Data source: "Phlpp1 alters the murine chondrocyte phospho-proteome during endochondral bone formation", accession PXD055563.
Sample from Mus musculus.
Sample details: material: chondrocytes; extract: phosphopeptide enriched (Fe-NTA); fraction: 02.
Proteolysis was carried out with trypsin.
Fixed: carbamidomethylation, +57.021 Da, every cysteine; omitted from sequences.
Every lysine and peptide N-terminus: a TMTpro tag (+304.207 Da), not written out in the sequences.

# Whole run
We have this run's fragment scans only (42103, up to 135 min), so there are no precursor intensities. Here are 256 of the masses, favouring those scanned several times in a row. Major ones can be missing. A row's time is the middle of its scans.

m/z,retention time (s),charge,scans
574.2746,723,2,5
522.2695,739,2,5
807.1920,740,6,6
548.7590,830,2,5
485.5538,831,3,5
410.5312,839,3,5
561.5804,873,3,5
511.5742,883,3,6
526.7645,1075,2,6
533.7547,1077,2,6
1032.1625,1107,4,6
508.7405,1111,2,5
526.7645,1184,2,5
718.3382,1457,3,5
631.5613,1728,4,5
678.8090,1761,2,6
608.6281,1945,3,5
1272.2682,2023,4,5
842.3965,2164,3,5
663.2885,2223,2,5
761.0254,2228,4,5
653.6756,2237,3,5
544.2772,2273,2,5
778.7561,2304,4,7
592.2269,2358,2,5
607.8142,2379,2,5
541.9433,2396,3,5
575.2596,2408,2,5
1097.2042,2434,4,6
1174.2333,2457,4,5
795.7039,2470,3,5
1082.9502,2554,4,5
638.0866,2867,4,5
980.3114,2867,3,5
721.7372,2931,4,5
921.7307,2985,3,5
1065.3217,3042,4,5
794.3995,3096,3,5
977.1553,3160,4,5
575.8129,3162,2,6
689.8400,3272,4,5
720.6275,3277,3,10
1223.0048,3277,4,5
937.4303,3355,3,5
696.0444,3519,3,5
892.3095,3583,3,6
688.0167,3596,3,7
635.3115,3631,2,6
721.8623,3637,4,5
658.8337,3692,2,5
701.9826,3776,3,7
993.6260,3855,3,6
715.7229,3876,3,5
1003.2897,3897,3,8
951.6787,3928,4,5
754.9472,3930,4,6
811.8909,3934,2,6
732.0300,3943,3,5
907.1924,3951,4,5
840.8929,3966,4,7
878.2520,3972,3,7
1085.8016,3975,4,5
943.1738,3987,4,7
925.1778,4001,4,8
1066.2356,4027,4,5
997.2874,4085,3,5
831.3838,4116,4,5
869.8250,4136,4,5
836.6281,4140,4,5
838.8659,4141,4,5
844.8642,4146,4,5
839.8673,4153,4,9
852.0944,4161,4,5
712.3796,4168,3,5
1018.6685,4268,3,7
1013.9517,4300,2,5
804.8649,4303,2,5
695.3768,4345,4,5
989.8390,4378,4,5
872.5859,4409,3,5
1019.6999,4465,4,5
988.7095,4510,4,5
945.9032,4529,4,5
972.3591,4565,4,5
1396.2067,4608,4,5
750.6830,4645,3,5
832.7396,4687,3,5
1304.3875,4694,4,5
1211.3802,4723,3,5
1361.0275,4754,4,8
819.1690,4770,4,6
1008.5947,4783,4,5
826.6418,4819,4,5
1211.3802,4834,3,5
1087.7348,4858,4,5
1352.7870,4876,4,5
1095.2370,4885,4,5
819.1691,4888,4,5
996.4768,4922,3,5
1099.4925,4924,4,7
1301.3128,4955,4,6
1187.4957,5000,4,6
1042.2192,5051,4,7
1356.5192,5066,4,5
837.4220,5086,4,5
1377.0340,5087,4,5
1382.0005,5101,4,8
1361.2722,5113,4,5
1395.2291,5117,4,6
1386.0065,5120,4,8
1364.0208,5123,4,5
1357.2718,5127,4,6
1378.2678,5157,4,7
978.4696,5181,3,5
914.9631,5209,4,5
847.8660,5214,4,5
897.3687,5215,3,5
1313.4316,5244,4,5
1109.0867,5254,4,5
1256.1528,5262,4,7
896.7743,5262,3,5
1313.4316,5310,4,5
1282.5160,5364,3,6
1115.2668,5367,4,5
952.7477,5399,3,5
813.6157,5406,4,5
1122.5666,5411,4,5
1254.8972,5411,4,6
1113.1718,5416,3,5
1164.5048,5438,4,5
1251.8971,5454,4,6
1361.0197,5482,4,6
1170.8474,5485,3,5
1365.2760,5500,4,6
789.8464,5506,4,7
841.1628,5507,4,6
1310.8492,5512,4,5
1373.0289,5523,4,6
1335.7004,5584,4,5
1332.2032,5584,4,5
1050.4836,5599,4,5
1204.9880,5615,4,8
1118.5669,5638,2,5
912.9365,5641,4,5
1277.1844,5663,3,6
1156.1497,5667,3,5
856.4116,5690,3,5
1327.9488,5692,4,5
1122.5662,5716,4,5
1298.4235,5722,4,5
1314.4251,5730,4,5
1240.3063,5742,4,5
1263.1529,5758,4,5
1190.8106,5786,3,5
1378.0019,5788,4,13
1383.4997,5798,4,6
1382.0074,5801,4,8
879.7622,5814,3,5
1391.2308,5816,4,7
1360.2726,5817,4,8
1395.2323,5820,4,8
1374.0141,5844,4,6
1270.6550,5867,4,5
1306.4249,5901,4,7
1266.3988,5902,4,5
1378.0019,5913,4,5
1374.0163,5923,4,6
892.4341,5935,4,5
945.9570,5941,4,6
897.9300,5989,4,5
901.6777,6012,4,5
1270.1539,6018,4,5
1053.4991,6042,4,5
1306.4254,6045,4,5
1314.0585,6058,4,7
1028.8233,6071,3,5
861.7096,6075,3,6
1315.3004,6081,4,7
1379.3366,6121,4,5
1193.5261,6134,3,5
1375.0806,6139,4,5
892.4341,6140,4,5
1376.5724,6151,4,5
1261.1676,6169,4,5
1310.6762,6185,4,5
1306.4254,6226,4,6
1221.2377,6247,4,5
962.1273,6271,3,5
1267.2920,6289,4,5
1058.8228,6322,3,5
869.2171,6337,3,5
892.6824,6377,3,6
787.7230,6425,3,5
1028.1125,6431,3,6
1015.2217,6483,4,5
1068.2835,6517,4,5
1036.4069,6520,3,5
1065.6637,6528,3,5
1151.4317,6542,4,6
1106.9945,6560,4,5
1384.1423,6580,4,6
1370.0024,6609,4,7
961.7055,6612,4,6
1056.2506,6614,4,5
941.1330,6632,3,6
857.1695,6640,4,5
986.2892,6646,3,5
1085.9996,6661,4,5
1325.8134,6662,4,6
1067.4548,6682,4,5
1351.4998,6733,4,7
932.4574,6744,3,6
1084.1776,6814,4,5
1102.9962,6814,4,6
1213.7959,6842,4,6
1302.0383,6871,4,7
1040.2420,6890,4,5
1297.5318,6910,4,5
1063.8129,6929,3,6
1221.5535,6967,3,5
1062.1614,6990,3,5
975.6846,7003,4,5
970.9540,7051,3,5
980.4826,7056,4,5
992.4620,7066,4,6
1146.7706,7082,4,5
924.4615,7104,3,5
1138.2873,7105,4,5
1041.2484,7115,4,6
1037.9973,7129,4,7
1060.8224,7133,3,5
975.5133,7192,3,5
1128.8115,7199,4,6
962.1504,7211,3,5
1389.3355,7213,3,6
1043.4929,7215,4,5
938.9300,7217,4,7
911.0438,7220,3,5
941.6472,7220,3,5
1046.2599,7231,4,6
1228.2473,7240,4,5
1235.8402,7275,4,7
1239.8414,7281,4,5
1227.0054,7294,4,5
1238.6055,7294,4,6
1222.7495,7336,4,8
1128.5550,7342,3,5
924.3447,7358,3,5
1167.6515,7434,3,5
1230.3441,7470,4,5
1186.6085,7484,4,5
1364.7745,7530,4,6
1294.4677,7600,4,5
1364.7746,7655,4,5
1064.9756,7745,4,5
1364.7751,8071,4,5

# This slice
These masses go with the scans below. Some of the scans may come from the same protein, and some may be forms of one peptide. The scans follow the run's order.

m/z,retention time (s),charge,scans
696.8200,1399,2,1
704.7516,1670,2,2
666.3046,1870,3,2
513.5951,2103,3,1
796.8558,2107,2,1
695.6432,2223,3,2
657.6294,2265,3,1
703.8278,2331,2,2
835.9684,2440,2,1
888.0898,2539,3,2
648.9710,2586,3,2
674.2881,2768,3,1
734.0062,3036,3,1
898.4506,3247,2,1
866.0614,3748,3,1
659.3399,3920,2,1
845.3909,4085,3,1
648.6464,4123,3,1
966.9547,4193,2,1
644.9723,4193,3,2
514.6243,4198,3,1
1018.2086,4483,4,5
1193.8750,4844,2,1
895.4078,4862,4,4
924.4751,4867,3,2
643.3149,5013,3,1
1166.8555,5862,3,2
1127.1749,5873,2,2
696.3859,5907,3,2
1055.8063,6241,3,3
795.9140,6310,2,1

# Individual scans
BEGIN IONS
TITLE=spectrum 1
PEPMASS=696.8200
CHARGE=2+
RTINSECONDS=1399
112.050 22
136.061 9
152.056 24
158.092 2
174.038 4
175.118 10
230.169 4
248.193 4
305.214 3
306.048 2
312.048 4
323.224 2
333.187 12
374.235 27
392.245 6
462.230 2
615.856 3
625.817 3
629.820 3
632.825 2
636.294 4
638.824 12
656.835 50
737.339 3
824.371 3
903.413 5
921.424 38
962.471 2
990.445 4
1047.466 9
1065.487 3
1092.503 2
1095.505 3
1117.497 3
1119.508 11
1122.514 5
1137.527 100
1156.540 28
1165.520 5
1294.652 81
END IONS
Matched peaks:
mz,ion
921.424,y9
333.187,y3
175.118,y1
903.413,y9-H2O
636.294,y6
305.214,whole tag
737.339,y7
824.371,y8
962.471,b7-H3PO4
158.092,y1-NH3
462.230,y4
Possible sequences:
  S[Phospho]PSTSSEGTR, 0.99

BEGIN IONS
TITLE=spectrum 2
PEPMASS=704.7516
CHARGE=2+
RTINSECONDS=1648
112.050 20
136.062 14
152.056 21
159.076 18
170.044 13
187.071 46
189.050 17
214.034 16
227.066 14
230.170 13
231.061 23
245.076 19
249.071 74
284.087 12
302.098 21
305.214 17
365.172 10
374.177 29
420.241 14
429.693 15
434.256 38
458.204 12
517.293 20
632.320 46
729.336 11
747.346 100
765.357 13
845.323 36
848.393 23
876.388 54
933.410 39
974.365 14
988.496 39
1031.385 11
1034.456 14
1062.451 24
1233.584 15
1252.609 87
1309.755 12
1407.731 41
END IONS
Matched peaks:
mz,ion
747.346,b4-H3PO4
249.071,y2
876.388,b5-H3PO4
632.320,b3-H3PO4
187.071,int. EG
933.410,b6-H3PO4
434.256,b1
845.323,b4
1062.451,b7-H3PO4
231.061,y2-H2O
302.098,int. DEG
517.293,b2-H3PO4
245.076,int. DE
159.076,int. EG-CO
305.214,whole tag
974.365,b5
227.066,int. DE-H2O
284.087,int. DEG-H2O
1031.385,b6
Possible sequences:
  ET[Phospho]DDEGEDD, 0.99

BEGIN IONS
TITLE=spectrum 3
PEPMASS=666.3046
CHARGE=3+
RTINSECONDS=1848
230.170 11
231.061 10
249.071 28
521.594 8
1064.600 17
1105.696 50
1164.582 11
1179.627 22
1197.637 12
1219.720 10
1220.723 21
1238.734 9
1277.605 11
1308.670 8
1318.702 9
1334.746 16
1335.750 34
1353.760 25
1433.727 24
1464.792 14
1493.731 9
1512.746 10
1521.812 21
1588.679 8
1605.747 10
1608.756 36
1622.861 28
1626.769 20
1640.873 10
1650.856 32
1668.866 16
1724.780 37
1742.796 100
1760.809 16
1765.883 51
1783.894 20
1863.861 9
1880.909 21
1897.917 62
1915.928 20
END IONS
Matched peaks:
mz,ion
1765.883,b10-H3PO4
1105.696,b4-H3PO4
1335.750,b6-H3PO4
1650.856,b9-H3PO4
249.071,y2
1433.727,b6
1220.723,b5-H3PO4
1521.812,b8-H3PO4
1464.792,b7-H3PO4
231.061,y2-H2O
1863.861,b10
1318.702,b5
Possible sequences:
  KRET[Phospho]DDEGEDD, 0.99

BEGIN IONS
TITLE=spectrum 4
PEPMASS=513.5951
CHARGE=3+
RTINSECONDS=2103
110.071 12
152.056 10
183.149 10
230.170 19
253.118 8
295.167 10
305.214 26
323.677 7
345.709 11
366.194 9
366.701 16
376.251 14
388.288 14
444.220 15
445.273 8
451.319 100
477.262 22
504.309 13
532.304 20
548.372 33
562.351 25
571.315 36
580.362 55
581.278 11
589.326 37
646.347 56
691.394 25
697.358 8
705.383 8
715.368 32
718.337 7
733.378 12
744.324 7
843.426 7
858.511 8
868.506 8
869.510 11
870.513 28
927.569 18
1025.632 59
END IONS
Matched peaks:
mz,ion
451.319,y1
646.347,b5-H3PO4
580.362,y2
589.326,b4-H3PO4
305.214,whole tag
691.394,y3-NH3
562.351,y2-H2O
532.304,b3-H3PO4
376.251,b1
733.378,b6-H3PO4
345.709,y3-H2O 2+
445.273,b2-H3PO4
744.324,b5
Possible sequences:
  AS[Phospho]SGGSQEK, 0.65
  ASS[Phospho]GGSQEK, 0.30
Positional isomers that this scan does not fully resolve.

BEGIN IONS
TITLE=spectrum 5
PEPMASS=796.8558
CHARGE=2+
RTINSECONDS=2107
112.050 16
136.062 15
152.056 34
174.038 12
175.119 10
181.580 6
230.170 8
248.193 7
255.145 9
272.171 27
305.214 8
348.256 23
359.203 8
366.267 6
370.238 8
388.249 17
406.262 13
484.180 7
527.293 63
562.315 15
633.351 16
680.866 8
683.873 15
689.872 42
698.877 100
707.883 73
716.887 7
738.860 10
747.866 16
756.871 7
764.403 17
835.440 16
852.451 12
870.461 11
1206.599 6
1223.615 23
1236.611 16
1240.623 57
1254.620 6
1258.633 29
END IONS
Matched peaks:
mz,ion
527.293,y5
272.171,y2
764.403,y8-H3PO4
835.440,y9-H3PO4
633.351,b4-H3PO4
747.866,precursor-H3PO4 2+
562.315,b3-H3PO4
406.262,b1
175.119,y1
255.145,y2-NH3
359.203,y3
305.214,whole tag
Possible sequences:
  TSS[Phospho]APAS[Phospho]PASPR, 0.70
  TS[Phospho]SAPAS[Phospho]PASPR, 0.25
Positional isomers that this scan does not fully resolve.

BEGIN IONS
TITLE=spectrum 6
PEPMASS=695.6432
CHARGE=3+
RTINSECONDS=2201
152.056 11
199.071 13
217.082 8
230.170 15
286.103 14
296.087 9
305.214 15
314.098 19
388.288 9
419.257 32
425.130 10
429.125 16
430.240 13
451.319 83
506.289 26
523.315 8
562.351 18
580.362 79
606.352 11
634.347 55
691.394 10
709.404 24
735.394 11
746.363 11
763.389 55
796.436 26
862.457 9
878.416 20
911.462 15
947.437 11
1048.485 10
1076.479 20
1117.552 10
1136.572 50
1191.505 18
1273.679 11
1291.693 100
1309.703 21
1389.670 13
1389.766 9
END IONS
Matched peaks:
mz,ion
451.319,y1
580.362,y2
763.389,b4
634.347,b3
419.257,b1
796.436,y4
506.289,b2
709.404,y3
1076.479,b7-H3PO4
878.416,b5
562.351,y2-H2O
1191.505,b8-H3PO4
911.462,y5
305.214,whole tag
199.071,int. SE-H2O
947.437,b6-H3PO4
735.394,a4
746.363,b4-NH3
606.352,a3
691.394,y3-H2O
217.082,int. SE
Possible sequences:
  NSQEDS[Phospho]EDSEEK, 0.99

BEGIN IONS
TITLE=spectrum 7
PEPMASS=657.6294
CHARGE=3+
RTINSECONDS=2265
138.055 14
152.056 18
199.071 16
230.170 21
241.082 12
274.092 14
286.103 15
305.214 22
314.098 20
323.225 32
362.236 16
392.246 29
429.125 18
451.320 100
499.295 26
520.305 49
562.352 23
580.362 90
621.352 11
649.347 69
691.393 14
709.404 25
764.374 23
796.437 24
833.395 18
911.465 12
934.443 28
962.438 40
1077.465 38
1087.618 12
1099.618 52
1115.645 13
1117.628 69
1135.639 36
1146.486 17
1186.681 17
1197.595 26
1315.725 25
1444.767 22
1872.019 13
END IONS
Relative to scan 6, the neutral mass is about 114.04 Da lighter. Recurring here: scan 6's y1, y2, y3, y4 and y5. Moved by the same mass: scan 6's b2 to 392.246 (b1 here), b3 to 520.305 (b2 here), b4 to 649.347 (b3 here), b5 to 764.374 (b4 here).
Matched peaks:
mz,ion
451.320,y1
580.362,y2
649.347,b3
520.305,b2
962.438,b6-H3PO4
1077.465,b7-H3PO4
392.246,b1
709.404,y3
796.437,y4
764.374,b4
562.352,y2-H2O
305.214,whole tag
833.395,b5-H3PO4
691.393,y3-H2O
911.465,y5
621.352,a3
Possible sequences:
  SQEDS[Phospho]EDSEEK, 0.99

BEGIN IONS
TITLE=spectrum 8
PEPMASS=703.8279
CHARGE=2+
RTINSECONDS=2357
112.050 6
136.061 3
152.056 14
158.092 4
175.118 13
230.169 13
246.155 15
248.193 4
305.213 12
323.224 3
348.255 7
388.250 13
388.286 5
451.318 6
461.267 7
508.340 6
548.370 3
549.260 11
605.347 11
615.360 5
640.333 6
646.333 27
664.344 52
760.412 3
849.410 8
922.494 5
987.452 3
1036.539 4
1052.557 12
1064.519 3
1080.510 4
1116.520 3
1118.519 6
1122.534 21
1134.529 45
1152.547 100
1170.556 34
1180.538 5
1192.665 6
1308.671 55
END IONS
Matched peaks:
mz,ion
246.155,y2
175.118,y1
305.213,whole tag
549.260,y5
461.267,b2-H3PO4
158.092,y1-NH3
760.412,b5-H3PO4
Possible sequences:
  S[Phospho]SGLESSEAR, 0.55
  SS[Phospho]GLESSEAR, 0.35
Positional isomers that this scan does not fully resolve.

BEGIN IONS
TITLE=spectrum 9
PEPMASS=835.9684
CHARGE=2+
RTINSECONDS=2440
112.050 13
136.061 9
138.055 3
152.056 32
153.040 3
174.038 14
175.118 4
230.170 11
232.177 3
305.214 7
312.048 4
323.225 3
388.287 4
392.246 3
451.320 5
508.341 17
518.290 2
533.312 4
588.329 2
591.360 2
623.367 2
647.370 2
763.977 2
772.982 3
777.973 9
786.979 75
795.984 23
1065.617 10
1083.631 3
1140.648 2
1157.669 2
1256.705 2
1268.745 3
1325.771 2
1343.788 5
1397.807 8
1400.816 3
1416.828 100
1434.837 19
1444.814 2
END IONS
Matched peaks:
mz,ion
786.979,precursor-H3PO4 2+
508.341,y2
1065.617,b5-H3PO4
305.214,whole tag
451.320,y1
533.312,b5-H3PO4 2+
392.246,b1
518.290,b3-H3PO4
591.360,y6-H3PO4 2+
623.367,y3
Possible sequences:
  SGS[Phospho]KDGK, 0.99

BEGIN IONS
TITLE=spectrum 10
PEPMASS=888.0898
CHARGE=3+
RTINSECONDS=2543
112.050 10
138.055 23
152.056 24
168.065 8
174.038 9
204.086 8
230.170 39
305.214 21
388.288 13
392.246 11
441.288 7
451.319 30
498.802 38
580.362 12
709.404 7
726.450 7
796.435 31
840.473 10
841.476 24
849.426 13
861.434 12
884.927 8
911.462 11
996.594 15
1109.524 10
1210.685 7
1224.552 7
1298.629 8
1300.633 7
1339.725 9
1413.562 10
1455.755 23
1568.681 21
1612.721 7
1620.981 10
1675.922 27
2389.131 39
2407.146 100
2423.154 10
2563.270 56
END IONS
Compared with scan 6, the neutral mass is about 577.34 Da heavier. Recurring here: scan 6's y1, y2, y3, y4 and y5. Shifted by that mass: that scan's b1 to 996.594 (b4 here), b5 to 1455.755 (b8 here).
Matched peaks:
mz,ion
498.802,b4 2+
796.435,y4
451.319,y1
1455.755,b8
1568.681,y11-H3PO4
305.214,whole tag
996.594,b4
580.362,y2
911.462,y5
392.246,b1
1109.524,y7-H3PO4
884.927,b11-H3PO4 2+
1224.552,y8-H3PO4
441.288,b3 2+
709.404,y3
Possible sequences:
  SGKN[Deamidated]SQEDS[Phospho]EDSEEK, 0.90

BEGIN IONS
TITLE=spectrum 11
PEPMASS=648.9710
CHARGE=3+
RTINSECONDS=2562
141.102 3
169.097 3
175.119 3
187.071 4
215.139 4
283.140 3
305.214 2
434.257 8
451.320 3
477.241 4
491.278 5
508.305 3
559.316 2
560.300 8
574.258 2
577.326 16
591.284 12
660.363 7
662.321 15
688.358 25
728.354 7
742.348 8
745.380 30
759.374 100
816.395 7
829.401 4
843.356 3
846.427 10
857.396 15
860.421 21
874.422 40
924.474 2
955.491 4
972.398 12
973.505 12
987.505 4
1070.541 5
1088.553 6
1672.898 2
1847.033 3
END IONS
Matched peaks:
mz,ion
759.374,y7
874.422,b6-H3PO4
745.380,b5-H3PO4
688.358,b4-H3PO4
860.421,y8
662.321,y6
972.398,b6
591.284,y5
973.505,y9
560.300,b3-H3PO4
434.257,b1
742.348,y7-NH3
1088.553,b8-H3PO4
491.278,b2
955.491,y9-H2O
477.241,y4
987.505,b7-H3PO4
187.071,int. GE
215.139,int. LT
141.102,int. PA-CO
169.097,int. PA
283.140,int. PAN
175.119,y1
843.356,b5
305.214,whole tag
574.258,y5-NH3
Possible sequences:
  EGS[Phospho]QGELTPANSQSR, 0.99

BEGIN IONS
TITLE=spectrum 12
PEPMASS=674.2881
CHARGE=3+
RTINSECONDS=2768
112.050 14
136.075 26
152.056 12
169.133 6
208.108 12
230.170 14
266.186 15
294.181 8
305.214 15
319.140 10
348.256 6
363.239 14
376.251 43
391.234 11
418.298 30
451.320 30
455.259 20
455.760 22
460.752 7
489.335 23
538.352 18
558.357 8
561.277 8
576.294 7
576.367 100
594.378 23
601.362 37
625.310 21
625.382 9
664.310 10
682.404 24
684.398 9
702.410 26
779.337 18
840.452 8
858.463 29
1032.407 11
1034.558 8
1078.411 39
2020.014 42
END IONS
Matched peaks:
mz,ion
1078.411,b7-H3PO4
451.320,y1
136.075,Imm-Y
682.404,y4
538.352,y2
779.337,b4
305.214,whole tag
664.310,b3
625.382,y3
Possible sequences:
  EDDDDS[Phospho]DYGSSK, 0.90
  EDDDDSDY[Phospho]GSSK, 0.10
Positional isomers that this scan does not fully resolve.

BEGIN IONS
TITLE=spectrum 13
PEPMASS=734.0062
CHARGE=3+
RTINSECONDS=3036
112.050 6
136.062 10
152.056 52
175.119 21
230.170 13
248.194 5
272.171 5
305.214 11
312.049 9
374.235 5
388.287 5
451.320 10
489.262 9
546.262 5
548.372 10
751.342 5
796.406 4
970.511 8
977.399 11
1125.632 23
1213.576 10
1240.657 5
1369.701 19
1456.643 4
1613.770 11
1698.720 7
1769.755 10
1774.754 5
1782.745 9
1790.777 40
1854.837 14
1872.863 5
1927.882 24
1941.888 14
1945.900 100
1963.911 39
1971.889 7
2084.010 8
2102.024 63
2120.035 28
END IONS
Matched peaks:
mz,ion
1125.632,y6
175.119,y1
1369.701,y8
305.214,whole tag
1613.770,y10
977.399,b6-H3PO4
489.262,b2-H3PO4
1240.657,y7
546.262,y4
Possible sequences:
  S[Phospho]DEDEDFKQQDR, 0.99

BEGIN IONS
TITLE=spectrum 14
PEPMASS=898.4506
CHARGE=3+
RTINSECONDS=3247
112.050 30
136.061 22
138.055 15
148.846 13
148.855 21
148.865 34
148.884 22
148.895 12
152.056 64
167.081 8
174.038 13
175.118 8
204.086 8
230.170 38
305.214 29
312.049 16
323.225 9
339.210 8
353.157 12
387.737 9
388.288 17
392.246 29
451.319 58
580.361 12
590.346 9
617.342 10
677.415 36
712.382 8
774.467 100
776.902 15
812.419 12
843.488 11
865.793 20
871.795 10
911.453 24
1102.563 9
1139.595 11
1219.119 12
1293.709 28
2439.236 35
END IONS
Matched peaks:
mz,ion
774.467,y4
451.319,y1
677.415,y3
305.214,whole tag
392.246,b1
911.453,b11-H3PO4 2+
865.793,precursor-H3PO4 3+
776.902,b8 2+
812.419,b9 2+
580.361,y2
843.488,y5-H3PO4
387.737,y4 2+
590.346,b5 2+
1102.563,y14-H3PO4 2+
712.382,b7 2+
339.210,y3 2+
Possible sequences:
  SPKEEDEEAES[Phospho]PPEK, 0.99

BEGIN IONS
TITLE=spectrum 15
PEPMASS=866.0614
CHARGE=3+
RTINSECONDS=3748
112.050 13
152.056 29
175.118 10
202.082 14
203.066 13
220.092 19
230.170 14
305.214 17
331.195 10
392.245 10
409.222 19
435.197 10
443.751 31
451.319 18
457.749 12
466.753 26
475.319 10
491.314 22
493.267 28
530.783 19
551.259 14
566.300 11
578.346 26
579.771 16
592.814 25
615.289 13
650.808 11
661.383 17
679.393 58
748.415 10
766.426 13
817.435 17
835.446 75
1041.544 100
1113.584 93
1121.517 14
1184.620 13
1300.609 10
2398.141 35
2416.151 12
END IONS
Matched peaks:
mz,ion
835.446,b6-H3PO4
679.393,b4
578.346,b3
491.314,b2
220.092,y2
661.383,b4-H2O
305.214,whole tag
202.082,y2-H2O
203.066,y2-NH3
766.426,b5
1300.609,b11
748.415,b5-H2O
392.245,b1
Possible sequences:
  SVSTSS[Phospho]PAGAAIASTSGASNNSSSN, 0.90

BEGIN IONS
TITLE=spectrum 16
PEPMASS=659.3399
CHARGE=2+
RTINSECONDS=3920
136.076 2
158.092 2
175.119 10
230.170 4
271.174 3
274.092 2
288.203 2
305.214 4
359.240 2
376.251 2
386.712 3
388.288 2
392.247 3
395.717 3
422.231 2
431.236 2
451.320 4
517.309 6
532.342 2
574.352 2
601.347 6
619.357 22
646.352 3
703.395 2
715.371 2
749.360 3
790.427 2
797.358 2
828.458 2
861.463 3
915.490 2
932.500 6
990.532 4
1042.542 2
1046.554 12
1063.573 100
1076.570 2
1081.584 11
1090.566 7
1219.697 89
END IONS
Matched peaks:
mz,ion
175.119,y1
932.500,b7-H3PO4
517.309,y5
305.214,whole tag
646.352,y6
271.174,y2-NH3
861.463,b6-H3PO4
392.247,b1
574.352,b3-H3PO4
790.427,b5-H3PO4
703.395,b4-H3PO4
828.458,y8-H3PO4
288.203,y2
359.240,y3
158.092,y1-NH3
715.371,y7-H3PO4
Possible sequences:
  SLS[Phospho]ESAALR, 0.90

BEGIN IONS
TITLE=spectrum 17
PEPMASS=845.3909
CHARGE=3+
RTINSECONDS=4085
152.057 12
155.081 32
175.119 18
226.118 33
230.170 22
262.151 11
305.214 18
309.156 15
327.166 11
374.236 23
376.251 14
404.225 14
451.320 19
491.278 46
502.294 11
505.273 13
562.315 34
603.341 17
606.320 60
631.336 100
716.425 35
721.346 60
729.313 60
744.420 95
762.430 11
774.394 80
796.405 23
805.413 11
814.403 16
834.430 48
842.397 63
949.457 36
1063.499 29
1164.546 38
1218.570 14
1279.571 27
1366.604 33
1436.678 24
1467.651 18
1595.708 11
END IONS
Matched peaks:
mz,ion
631.336,b4-H3PO4
744.420,b5-H3PO4
842.397,b5
606.320,y6
721.346,y7
729.313,b4
834.430,y8
1164.546,y11
949.457,y9
1366.604,y13
226.118,int. PGA
155.081,int. PG
1063.499,y10
1279.571,y12
175.119,y1
305.214,whole tag
1467.651,y14
814.403,a5
404.225,y4
505.273,y5
502.294,b3-H3PO4
262.151,y2
1595.708,y16
327.166,int. PGAT
Possible sequences:
  S[Phospho]AGELPGATSDTNDIDTTAASR, 0.99

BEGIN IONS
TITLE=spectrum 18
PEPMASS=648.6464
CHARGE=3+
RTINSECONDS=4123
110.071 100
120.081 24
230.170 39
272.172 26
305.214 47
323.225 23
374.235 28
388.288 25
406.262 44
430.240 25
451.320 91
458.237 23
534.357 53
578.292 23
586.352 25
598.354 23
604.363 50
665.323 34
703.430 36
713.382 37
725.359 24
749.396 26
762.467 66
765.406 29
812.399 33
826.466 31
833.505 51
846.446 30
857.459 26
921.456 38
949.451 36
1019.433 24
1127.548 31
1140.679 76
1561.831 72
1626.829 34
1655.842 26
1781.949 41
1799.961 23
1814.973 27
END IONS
Matched peaks:
mz,ion
110.071,Imm-H
451.320,y1
762.467,y4-CH4SO
534.357,y2-CH4SO
833.505,y5-CH4SO
305.214,whole tag
713.382,y3
949.451,b6-H3PO4
812.399,b5-H3PO4
826.466,y4
725.359,b4-H3PO4
120.081,Imm-F
578.292,b3-H3PO4
598.354,y2
Possible sequences:
  S[Phospho]GM[Oxidation]FSHALDM[Oxidation]K, 0.99

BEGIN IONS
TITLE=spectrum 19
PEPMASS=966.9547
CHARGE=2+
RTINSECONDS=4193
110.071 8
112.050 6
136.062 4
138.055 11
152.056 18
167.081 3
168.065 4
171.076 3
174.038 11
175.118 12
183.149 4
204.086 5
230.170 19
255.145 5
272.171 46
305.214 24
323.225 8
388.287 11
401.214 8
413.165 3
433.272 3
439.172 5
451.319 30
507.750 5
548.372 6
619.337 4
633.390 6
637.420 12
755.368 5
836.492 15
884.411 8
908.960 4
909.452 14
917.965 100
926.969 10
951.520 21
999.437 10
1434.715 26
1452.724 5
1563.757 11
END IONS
Matched peaks:
mz,ion
917.965,precursor-H3PO4 2+
272.171,y2
1434.715,b10-H3PO4
305.214,whole tag
951.520,b5
836.492,b4
175.118,y1
1563.757,b11-H3PO4
999.437,y9-H3PO4
401.214,y3
884.411,y8-H3PO4
255.145,y2-NH3
755.368,y7-H3PO4
Possible sequences:
  RLFDDEAS[Phospho]VDEPR, 0.99

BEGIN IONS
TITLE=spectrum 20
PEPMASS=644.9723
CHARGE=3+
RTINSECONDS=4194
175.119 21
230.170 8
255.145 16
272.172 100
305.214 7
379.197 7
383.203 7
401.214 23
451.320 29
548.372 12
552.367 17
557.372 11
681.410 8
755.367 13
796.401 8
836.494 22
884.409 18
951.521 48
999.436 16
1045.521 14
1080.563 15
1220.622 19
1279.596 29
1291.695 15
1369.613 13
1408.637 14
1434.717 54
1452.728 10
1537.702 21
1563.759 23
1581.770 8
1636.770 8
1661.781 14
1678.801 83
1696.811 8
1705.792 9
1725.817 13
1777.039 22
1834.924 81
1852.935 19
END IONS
Same neutral mass as scan 19, in a different charge state and at about the same time. Recurring here: scan 19's b4, b5, y1, y2 and y3.
Matched peaks:
mz,ion
272.172,y2
1434.717,b10-H3PO4
951.521,b5
1563.759,b11-H3PO4
401.214,y3
836.494,b4
175.119,y1
1220.622,b8-H3PO4
884.409,y8-H3PO4
255.145,y2-NH3
999.436,y9-H3PO4
1080.563,b6
755.367,y7-H3PO4
557.372,b2-NH3
305.214,whole tag
383.203,y3-H2O
Possible sequences:
  RLFDDEAS[Phospho]VDEPR, 0.99

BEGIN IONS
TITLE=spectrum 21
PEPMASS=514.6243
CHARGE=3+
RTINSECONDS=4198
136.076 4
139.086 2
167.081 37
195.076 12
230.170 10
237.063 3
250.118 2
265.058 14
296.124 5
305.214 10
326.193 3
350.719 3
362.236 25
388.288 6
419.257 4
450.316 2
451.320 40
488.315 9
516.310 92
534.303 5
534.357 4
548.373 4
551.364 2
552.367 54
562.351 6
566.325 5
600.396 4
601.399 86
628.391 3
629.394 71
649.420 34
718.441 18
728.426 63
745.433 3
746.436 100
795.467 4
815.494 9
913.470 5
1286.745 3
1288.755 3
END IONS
Matched peaks:
mz,ion
516.310,b3
601.399,a4
629.394,b4
552.367,y2
451.320,y1
649.420,y3
362.236,b1
718.441,y4-H3PO4
265.058,int. PS[Phospho]
305.214,whole tag
815.494,y5-H3PO4
488.315,a3
913.470,y5
795.467,b6-H3PO4
534.357,y2-H2O
237.063,int. PS[Phospho]-CO
Possible sequences:
  GPGLPS[Phospho]PTK, 0.99

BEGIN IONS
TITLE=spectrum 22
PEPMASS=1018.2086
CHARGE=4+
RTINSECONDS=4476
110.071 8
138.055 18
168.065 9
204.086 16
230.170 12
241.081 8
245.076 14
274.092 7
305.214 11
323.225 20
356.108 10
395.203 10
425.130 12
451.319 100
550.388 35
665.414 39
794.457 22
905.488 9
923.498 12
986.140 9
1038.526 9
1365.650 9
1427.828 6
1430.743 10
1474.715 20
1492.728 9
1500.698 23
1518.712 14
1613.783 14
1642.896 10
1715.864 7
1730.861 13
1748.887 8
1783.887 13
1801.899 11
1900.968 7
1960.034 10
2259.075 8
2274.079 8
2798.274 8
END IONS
Matched peaks: no ion series assigned
Possible sequences: no confident match

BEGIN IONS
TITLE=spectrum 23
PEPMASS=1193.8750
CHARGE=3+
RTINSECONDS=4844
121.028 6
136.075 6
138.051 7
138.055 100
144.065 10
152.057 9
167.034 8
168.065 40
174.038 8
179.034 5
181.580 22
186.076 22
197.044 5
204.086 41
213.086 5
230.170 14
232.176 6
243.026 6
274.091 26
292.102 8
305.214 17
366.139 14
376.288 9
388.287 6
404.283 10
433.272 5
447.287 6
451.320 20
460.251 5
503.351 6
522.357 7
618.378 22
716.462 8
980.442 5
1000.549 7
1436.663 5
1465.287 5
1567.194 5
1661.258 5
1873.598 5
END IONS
Matched peaks:
mz,ion
618.378,b3
451.320,y1
305.214,whole tag
404.283,b1
376.288,a1
716.462,y4
522.357,y2
503.351,b2
136.075,Imm-Y
Possible sequences:
  VVDY[Phospho]SQFQESDDADEDYGRDSGPPAK with an M+1 precursor, 0.25
  VVDYS[Phospho]QFQESDDADEDYGRDSGPPAK with an M+1 precursor, 0.20
  VVDYSQFQESDDADEDY[Phospho]GRDSGPPAK with an M+1 precursor, 0.10
Positional isomers that this scan does not fully resolve.

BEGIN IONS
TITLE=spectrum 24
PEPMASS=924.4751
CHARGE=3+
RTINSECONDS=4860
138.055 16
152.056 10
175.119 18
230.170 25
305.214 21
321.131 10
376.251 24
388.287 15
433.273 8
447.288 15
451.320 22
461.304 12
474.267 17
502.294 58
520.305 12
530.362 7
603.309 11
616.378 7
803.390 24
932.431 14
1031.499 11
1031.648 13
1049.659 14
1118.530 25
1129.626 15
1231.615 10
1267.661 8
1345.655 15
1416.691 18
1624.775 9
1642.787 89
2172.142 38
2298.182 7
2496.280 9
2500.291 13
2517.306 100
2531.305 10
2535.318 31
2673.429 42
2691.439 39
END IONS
Matched peaks:
mz,ion
1642.787,y15
502.294,b3-H3PO4
2172.142,y17
1118.530,y10
376.251,b1
803.390,y7
305.214,whole tag
1416.691,y13
175.119,y1
474.267,y4
1129.626,b5
1345.655,y12
932.431,y8
1031.648,b5-H3PO4
603.309,y5
1031.499,y9
1231.615,y11
1624.775,y15-H2O
433.273,b2
530.362,int. PK
Possible sequences:
  AGS[Phospho]PKPEANLSVEAEEIGER, 0.99

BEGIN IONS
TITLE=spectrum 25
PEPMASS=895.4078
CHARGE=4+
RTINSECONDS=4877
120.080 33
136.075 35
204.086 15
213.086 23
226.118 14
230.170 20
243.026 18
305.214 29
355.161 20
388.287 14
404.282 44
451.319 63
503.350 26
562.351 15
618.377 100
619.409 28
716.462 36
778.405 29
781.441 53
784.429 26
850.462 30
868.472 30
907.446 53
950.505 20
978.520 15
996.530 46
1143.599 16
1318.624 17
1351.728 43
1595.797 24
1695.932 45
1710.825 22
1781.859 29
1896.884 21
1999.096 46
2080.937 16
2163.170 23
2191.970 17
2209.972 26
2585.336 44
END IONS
Matched peaks:
mz,ion
618.377,b3
451.319,y1
781.441,b4
996.530,b6
404.282,b1
1351.728,y10
716.462,y4
136.075,Imm-Y
120.080,Imm-F
850.462,b5-H2O
868.472,b5
305.214,whole tag
1781.859,y14
619.409,y3
2209.972,y18-H3PO4
503.350,b2
1595.797,y12
1710.825,y13
1896.884,y15
2080.937,y17-H3PO4
1143.599,b7
978.520,b6-H2O
Possible sequences:
  VVDYSQFQES[Phospho]DDADEDYGRDSGPPAK, 0.98

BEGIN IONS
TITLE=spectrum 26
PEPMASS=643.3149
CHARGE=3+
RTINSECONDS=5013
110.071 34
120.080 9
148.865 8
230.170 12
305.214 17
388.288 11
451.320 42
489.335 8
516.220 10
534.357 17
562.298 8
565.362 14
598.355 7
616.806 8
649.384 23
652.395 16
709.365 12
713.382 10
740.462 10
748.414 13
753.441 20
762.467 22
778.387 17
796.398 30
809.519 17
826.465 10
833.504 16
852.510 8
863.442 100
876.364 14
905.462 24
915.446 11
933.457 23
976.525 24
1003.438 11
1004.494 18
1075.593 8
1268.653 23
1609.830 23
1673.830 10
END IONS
Relative to scan 18, the neutral mass is about 15.99 Da lighter. Shared peaks include that scan's y1, y2, y3 and y4.
Matched peaks:
mz,ion
451.320,y1
110.071,Imm-H
796.398,b5-H3PO4
649.384,y3-CH4SO
933.457,b6-H3PO4
1268.653,y8
762.467,y4-CH4SO
1004.494,b7-H3PO4
534.357,y2-CH4SO
305.214,whole tag
833.504,y5-CH4SO
876.364,b5-H2O
709.365,b4-H3PO4
516.220,b6 2+
713.382,y3
826.465,y4
120.080,Imm-F
562.298,b3-H3PO4
616.806,b9-H3PO4 2+
598.355,y2
Possible sequences:
  S[Phospho]GMFSHALDM[Oxidation]K, 0.99
Probably mixed in: SGGELDIVVTSNK (3+), giving y2 565.362, y3 652.395, b5 748.414, y4 753.441, y5 852.510, b6 863.442, b7 976.525, b8 1075.593

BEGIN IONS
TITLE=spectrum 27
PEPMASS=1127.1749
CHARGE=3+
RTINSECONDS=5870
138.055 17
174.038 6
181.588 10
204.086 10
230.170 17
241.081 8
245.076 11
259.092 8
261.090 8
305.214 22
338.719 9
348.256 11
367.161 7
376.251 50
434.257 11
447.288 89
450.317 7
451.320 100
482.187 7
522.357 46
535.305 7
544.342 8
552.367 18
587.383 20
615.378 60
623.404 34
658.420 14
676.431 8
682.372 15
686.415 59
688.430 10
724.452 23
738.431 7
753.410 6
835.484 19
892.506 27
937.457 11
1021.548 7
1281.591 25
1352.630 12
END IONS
Matched peaks:
mz,ion
451.320,y1
892.506,y6
1281.591,b9-H3PO4
305.214,whole tag
835.484,y5
552.367,y2
682.372,b3
1352.630,b10-H3PO4
434.257,b1
937.457,b6-H3PO4
535.305,b2
1021.548,y7
738.431,y4
753.410,b4
Possible sequences:
  ETFAS[Phospho]DTNEALAS[Phospho]LDEAQEGPGETK with an M+1 precursor, 0.80
  ETFASDT[Phospho]NEALAS[Phospho]LDEAQEGPGETK with an M+1 precursor, 0.15
Positional isomers that this scan does not fully resolve.

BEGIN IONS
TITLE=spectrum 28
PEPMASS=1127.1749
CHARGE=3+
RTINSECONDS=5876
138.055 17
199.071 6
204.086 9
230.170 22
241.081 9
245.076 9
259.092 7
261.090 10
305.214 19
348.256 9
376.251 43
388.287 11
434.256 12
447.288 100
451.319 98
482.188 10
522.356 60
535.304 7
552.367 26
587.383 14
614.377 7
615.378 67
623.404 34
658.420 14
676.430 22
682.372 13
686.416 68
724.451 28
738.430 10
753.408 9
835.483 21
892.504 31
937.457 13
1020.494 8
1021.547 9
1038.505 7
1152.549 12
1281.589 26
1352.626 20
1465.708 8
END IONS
Matched peaks:
mz,ion
451.319,y1
892.504,y6
1281.589,b9-H3PO4
552.367,y2
835.483,y5
1352.626,b10-H3PO4
305.214,whole tag
682.372,b3
937.457,b6-H3PO4
434.256,b1
1152.549,b8-H3PO4
738.430,y4
1021.547,y7
753.408,b4
1465.708,b11-H3PO4
535.304,b2
1038.505,b7-H3PO4
Possible sequences:
  ETFAS[Phospho]DTNEALAS[Phospho]LDEAQEGPGETK with an M+1 precursor, 0.85
  ETFASDT[Phospho]NEALAS[Phospho]LDEAQEGPGETK with an M+1 precursor, 0.10
Positional isomers that this scan does not fully resolve.

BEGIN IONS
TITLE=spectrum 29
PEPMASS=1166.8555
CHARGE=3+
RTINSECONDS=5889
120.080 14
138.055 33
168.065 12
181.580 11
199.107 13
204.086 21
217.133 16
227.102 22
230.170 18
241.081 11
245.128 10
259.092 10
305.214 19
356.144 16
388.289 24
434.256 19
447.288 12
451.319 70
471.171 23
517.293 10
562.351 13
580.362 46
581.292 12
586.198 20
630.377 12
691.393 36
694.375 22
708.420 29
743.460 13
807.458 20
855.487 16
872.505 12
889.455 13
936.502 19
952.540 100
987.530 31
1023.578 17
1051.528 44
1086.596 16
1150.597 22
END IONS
Matched peaks:
mz,ion
952.540,y5
451.319,y1
580.362,y2
1051.528,b6
691.393,y3-NH3
987.530,b6-CH4SO
708.420,y3
471.171,int. PEED
1150.597,b7
227.102,int. EP
694.375,b3
807.458,b4
586.198,int. PEEDD
434.256,b1
305.214,whole tag
936.502,b5
1023.578,y6
356.144,int. EEP
217.133,int. PF-CO
855.487,y4
1086.596,b7-CH4SO
120.080,Imm-F
743.460,b4-CH4SO
562.351,y2-H2O
199.107,int. EP-CO
872.505,b5-CH4SO
581.292,b2
630.377,b3-CH4SO
241.081,int. EE-H2O
517.293,b2-CH4SO
259.092,int. EE
245.128,int. PF
Possible sequences:
  EM[Oxidation]LLEDVGS[Phospho]EEEPEEDDEAPFQEK, 0.99

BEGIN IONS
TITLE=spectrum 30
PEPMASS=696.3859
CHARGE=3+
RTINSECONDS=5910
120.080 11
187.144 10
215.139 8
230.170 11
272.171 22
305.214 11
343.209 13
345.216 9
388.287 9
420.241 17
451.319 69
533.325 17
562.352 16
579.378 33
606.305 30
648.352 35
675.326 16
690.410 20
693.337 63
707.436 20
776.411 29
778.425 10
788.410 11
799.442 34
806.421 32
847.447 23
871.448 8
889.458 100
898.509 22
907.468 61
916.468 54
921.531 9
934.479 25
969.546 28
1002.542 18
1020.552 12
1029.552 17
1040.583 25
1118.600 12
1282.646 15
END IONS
Matched peaks:
mz,ion
916.468,b6-H2O
648.352,b3
799.442,y7
776.411,b4
969.546,y9
934.479,b6
1040.583,y10
847.447,b5
272.171,y2
898.509,y8
420.241,b1
533.325,b2
1029.552,b7-H2O
343.209,y3
1118.600,b8
305.214,whole tag
Possible sequences:
  DLDQASLAAVSQQLAPR, 0.99

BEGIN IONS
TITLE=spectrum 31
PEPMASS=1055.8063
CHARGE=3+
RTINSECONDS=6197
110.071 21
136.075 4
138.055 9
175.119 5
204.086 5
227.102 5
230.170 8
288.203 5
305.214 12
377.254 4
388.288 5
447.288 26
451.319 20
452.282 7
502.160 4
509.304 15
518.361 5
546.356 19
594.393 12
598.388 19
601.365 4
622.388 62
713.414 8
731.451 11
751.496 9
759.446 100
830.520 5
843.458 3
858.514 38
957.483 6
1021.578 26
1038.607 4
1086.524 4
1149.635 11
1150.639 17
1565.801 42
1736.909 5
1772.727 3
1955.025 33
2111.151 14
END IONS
Matched peaks:
mz,ion
759.446,b4
622.388,b3
858.514,b5
1021.578,b6
110.071,Imm-H
451.319,y1
598.388,y2
509.304,b2
305.214,whole tag
594.393,a3
731.451,a4
1149.635,b7
713.414,y3
452.282,b1
957.483,y5
227.102,int. PE
830.520,a5
502.160,int. PECD
1086.524,y6
136.075,Imm-Y
Possible sequences:
  FGIHVYQFPECDS[Phospho]DEDEDFK, 0.99

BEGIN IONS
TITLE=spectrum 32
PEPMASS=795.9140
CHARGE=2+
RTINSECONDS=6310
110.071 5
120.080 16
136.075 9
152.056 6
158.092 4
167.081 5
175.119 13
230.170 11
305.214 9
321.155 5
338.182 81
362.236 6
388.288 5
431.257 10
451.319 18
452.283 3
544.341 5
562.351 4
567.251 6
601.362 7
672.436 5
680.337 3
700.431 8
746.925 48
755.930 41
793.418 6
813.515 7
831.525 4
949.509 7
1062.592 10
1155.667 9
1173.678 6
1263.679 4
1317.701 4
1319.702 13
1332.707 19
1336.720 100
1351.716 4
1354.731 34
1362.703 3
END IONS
Matched peaks:
mz,ion
338.182,y2
746.925,precursor-H3PO4 2+
175.119,y1
1062.592,y10
431.257,b2-H3PO4
1155.667,b10-H3PO4
136.075,Imm-Y
305.214,whole tag
700.431,b5-H3PO4
813.515,b6-H3PO4
949.509,y9
601.362,b4-H3PO4
362.236,b1
793.418,y7
567.251,y5
544.341,b3-H3PO4
321.155,y2-NH3
158.092,y1-NH3
680.337,y6
Possible sequences:
  GS[Phospho]LGVLLGGDYR, 0.99

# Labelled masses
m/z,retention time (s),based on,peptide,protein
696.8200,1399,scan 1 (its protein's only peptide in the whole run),S[Phospho]PSTSSEGTR,Dck (rests on one peptide)
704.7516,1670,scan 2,ET[Phospho]DDEGEDD,Anp32b
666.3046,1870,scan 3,KRET[Phospho]DDEGEDD,Anp32b
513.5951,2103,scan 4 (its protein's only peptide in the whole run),AS[Phospho]SGGSQEK (site uncertain),Rsbn1 (rests on one peptide)
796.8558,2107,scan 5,TSS[Phospho]APAS[Phospho]PASPR (site uncertain),Sh2b3
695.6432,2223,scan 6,NSQEDS[Phospho]EDSEEK,Nucks1
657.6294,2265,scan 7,SQEDS[Phospho]EDSEEK,Nucks1
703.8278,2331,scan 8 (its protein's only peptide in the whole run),S[Phospho]SGLESSEAR (site uncertain),Arfgap2 (rests on one peptide)
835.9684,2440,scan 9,SGS[Phospho]KDGK,Dlg5 (or a close relative)
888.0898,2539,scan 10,SGKN[Deamidated]SQEDS[Phospho]EDSEEK,Nucks1
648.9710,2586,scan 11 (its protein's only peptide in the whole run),EGS[Phospho]QGELTPANSQSR,Gps1 (rests on one peptide)
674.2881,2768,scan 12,EDDDDS[Phospho]DYGSSK (site uncertain),Nucks1
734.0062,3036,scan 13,S[Phospho]DEDEDFKQQDR,Septin5
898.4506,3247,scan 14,SPKEEDEEAES[Phospho]PPEK,Nucks1
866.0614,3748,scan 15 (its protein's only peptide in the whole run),SVSTSS[Phospho]PAGAAIASTSGASNNSSSN,Tlk2 (rests on one peptide)
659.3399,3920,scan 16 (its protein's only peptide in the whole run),SLS[Phospho]ESAALR,Rgs12 (rests on one peptide)
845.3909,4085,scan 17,S[Phospho]AGELPGATSDTNDIDTTAASR,Sh2b3
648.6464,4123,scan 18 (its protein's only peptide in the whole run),S[Phospho]GM[Oxidation]FSHALDM[Oxidation]K,Slc33a1 (rests on one peptide)
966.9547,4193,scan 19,RLFDDEAS[Phospho]VDEPR,Patj
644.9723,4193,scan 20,RLFDDEAS[Phospho]VDEPR,Patj
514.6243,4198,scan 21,GPGLPS[Phospho]PTK,Arhgap31
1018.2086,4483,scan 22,no label,-
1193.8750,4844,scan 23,VVDY[Phospho]SQFQESDDADEDYGRDSGPPAK with an M+1 precursor (only a guess),"Nucks1, if the peptide is right"
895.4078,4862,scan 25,VVDYSQFQES[Phospho]DDADEDYGRDSGPPAK,Nucks1
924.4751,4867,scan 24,AGS[Phospho]PKPEANLSVEAEEIGER,Patj
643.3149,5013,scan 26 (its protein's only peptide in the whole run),S[Phospho]GMFSHALDM[Oxidation]K,Slc33a1 (rests on one peptide)
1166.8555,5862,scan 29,EM[Oxidation]LLEDVGS[Phospho]EEEPEEDDEAPFQEK,Nucks1
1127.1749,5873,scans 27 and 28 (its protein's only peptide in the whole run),ETFAS[Phospho]DTNEALAS[Phospho]LDEAQEGPGETK with an M+1 precursor (site uncertain),Phax (rests on one peptide)
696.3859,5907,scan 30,DLDQASLAAVSQQLAPR,Tln1
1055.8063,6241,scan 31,FGIHVYQFPECDS[Phospho]DEDEDFK,Septin5
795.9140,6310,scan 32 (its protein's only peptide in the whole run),GS[Phospho]LGVLLGGDYR,Amot (rests on one peptide)

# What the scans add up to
- Scans 2 and 3: 2 peptides of Acidic leucine-rich nuclear phosphoprotein 32 family member B (Anp32b, Q9EST5). These scans cover residues 262-272 of its 272 residues.
- Scans 5 and 17: 2 peptides of SH2B adapter protein 3 (Sh2b3, O09039). These scans cover residues 11-22 and 129-150 of its 548 residues.
- Scans 6, 7, 10, 12, 14, 25 and 29: 7 peptides of Nuclear ubiquitous casein and cyclin-dependent kinase substrate 1 (Nucks1, Q80XU3). These scans cover residues 10-35, 50-64, 105-128, 139-150 and 204-218 of its 234 residues. Scan 23 may belong here too.
- Scans 13 and 31: 2 peptides of Septin-5 (Septin5, Q9Z2Q6). These scans cover residues 213-236 of its 369 residues.
- Scans 19, 20 and 24: 2 peptides of InaD-like protein (Patj, Q63ZW7). These scans cover residues 480-499 and 640-652 of its 1834 residues.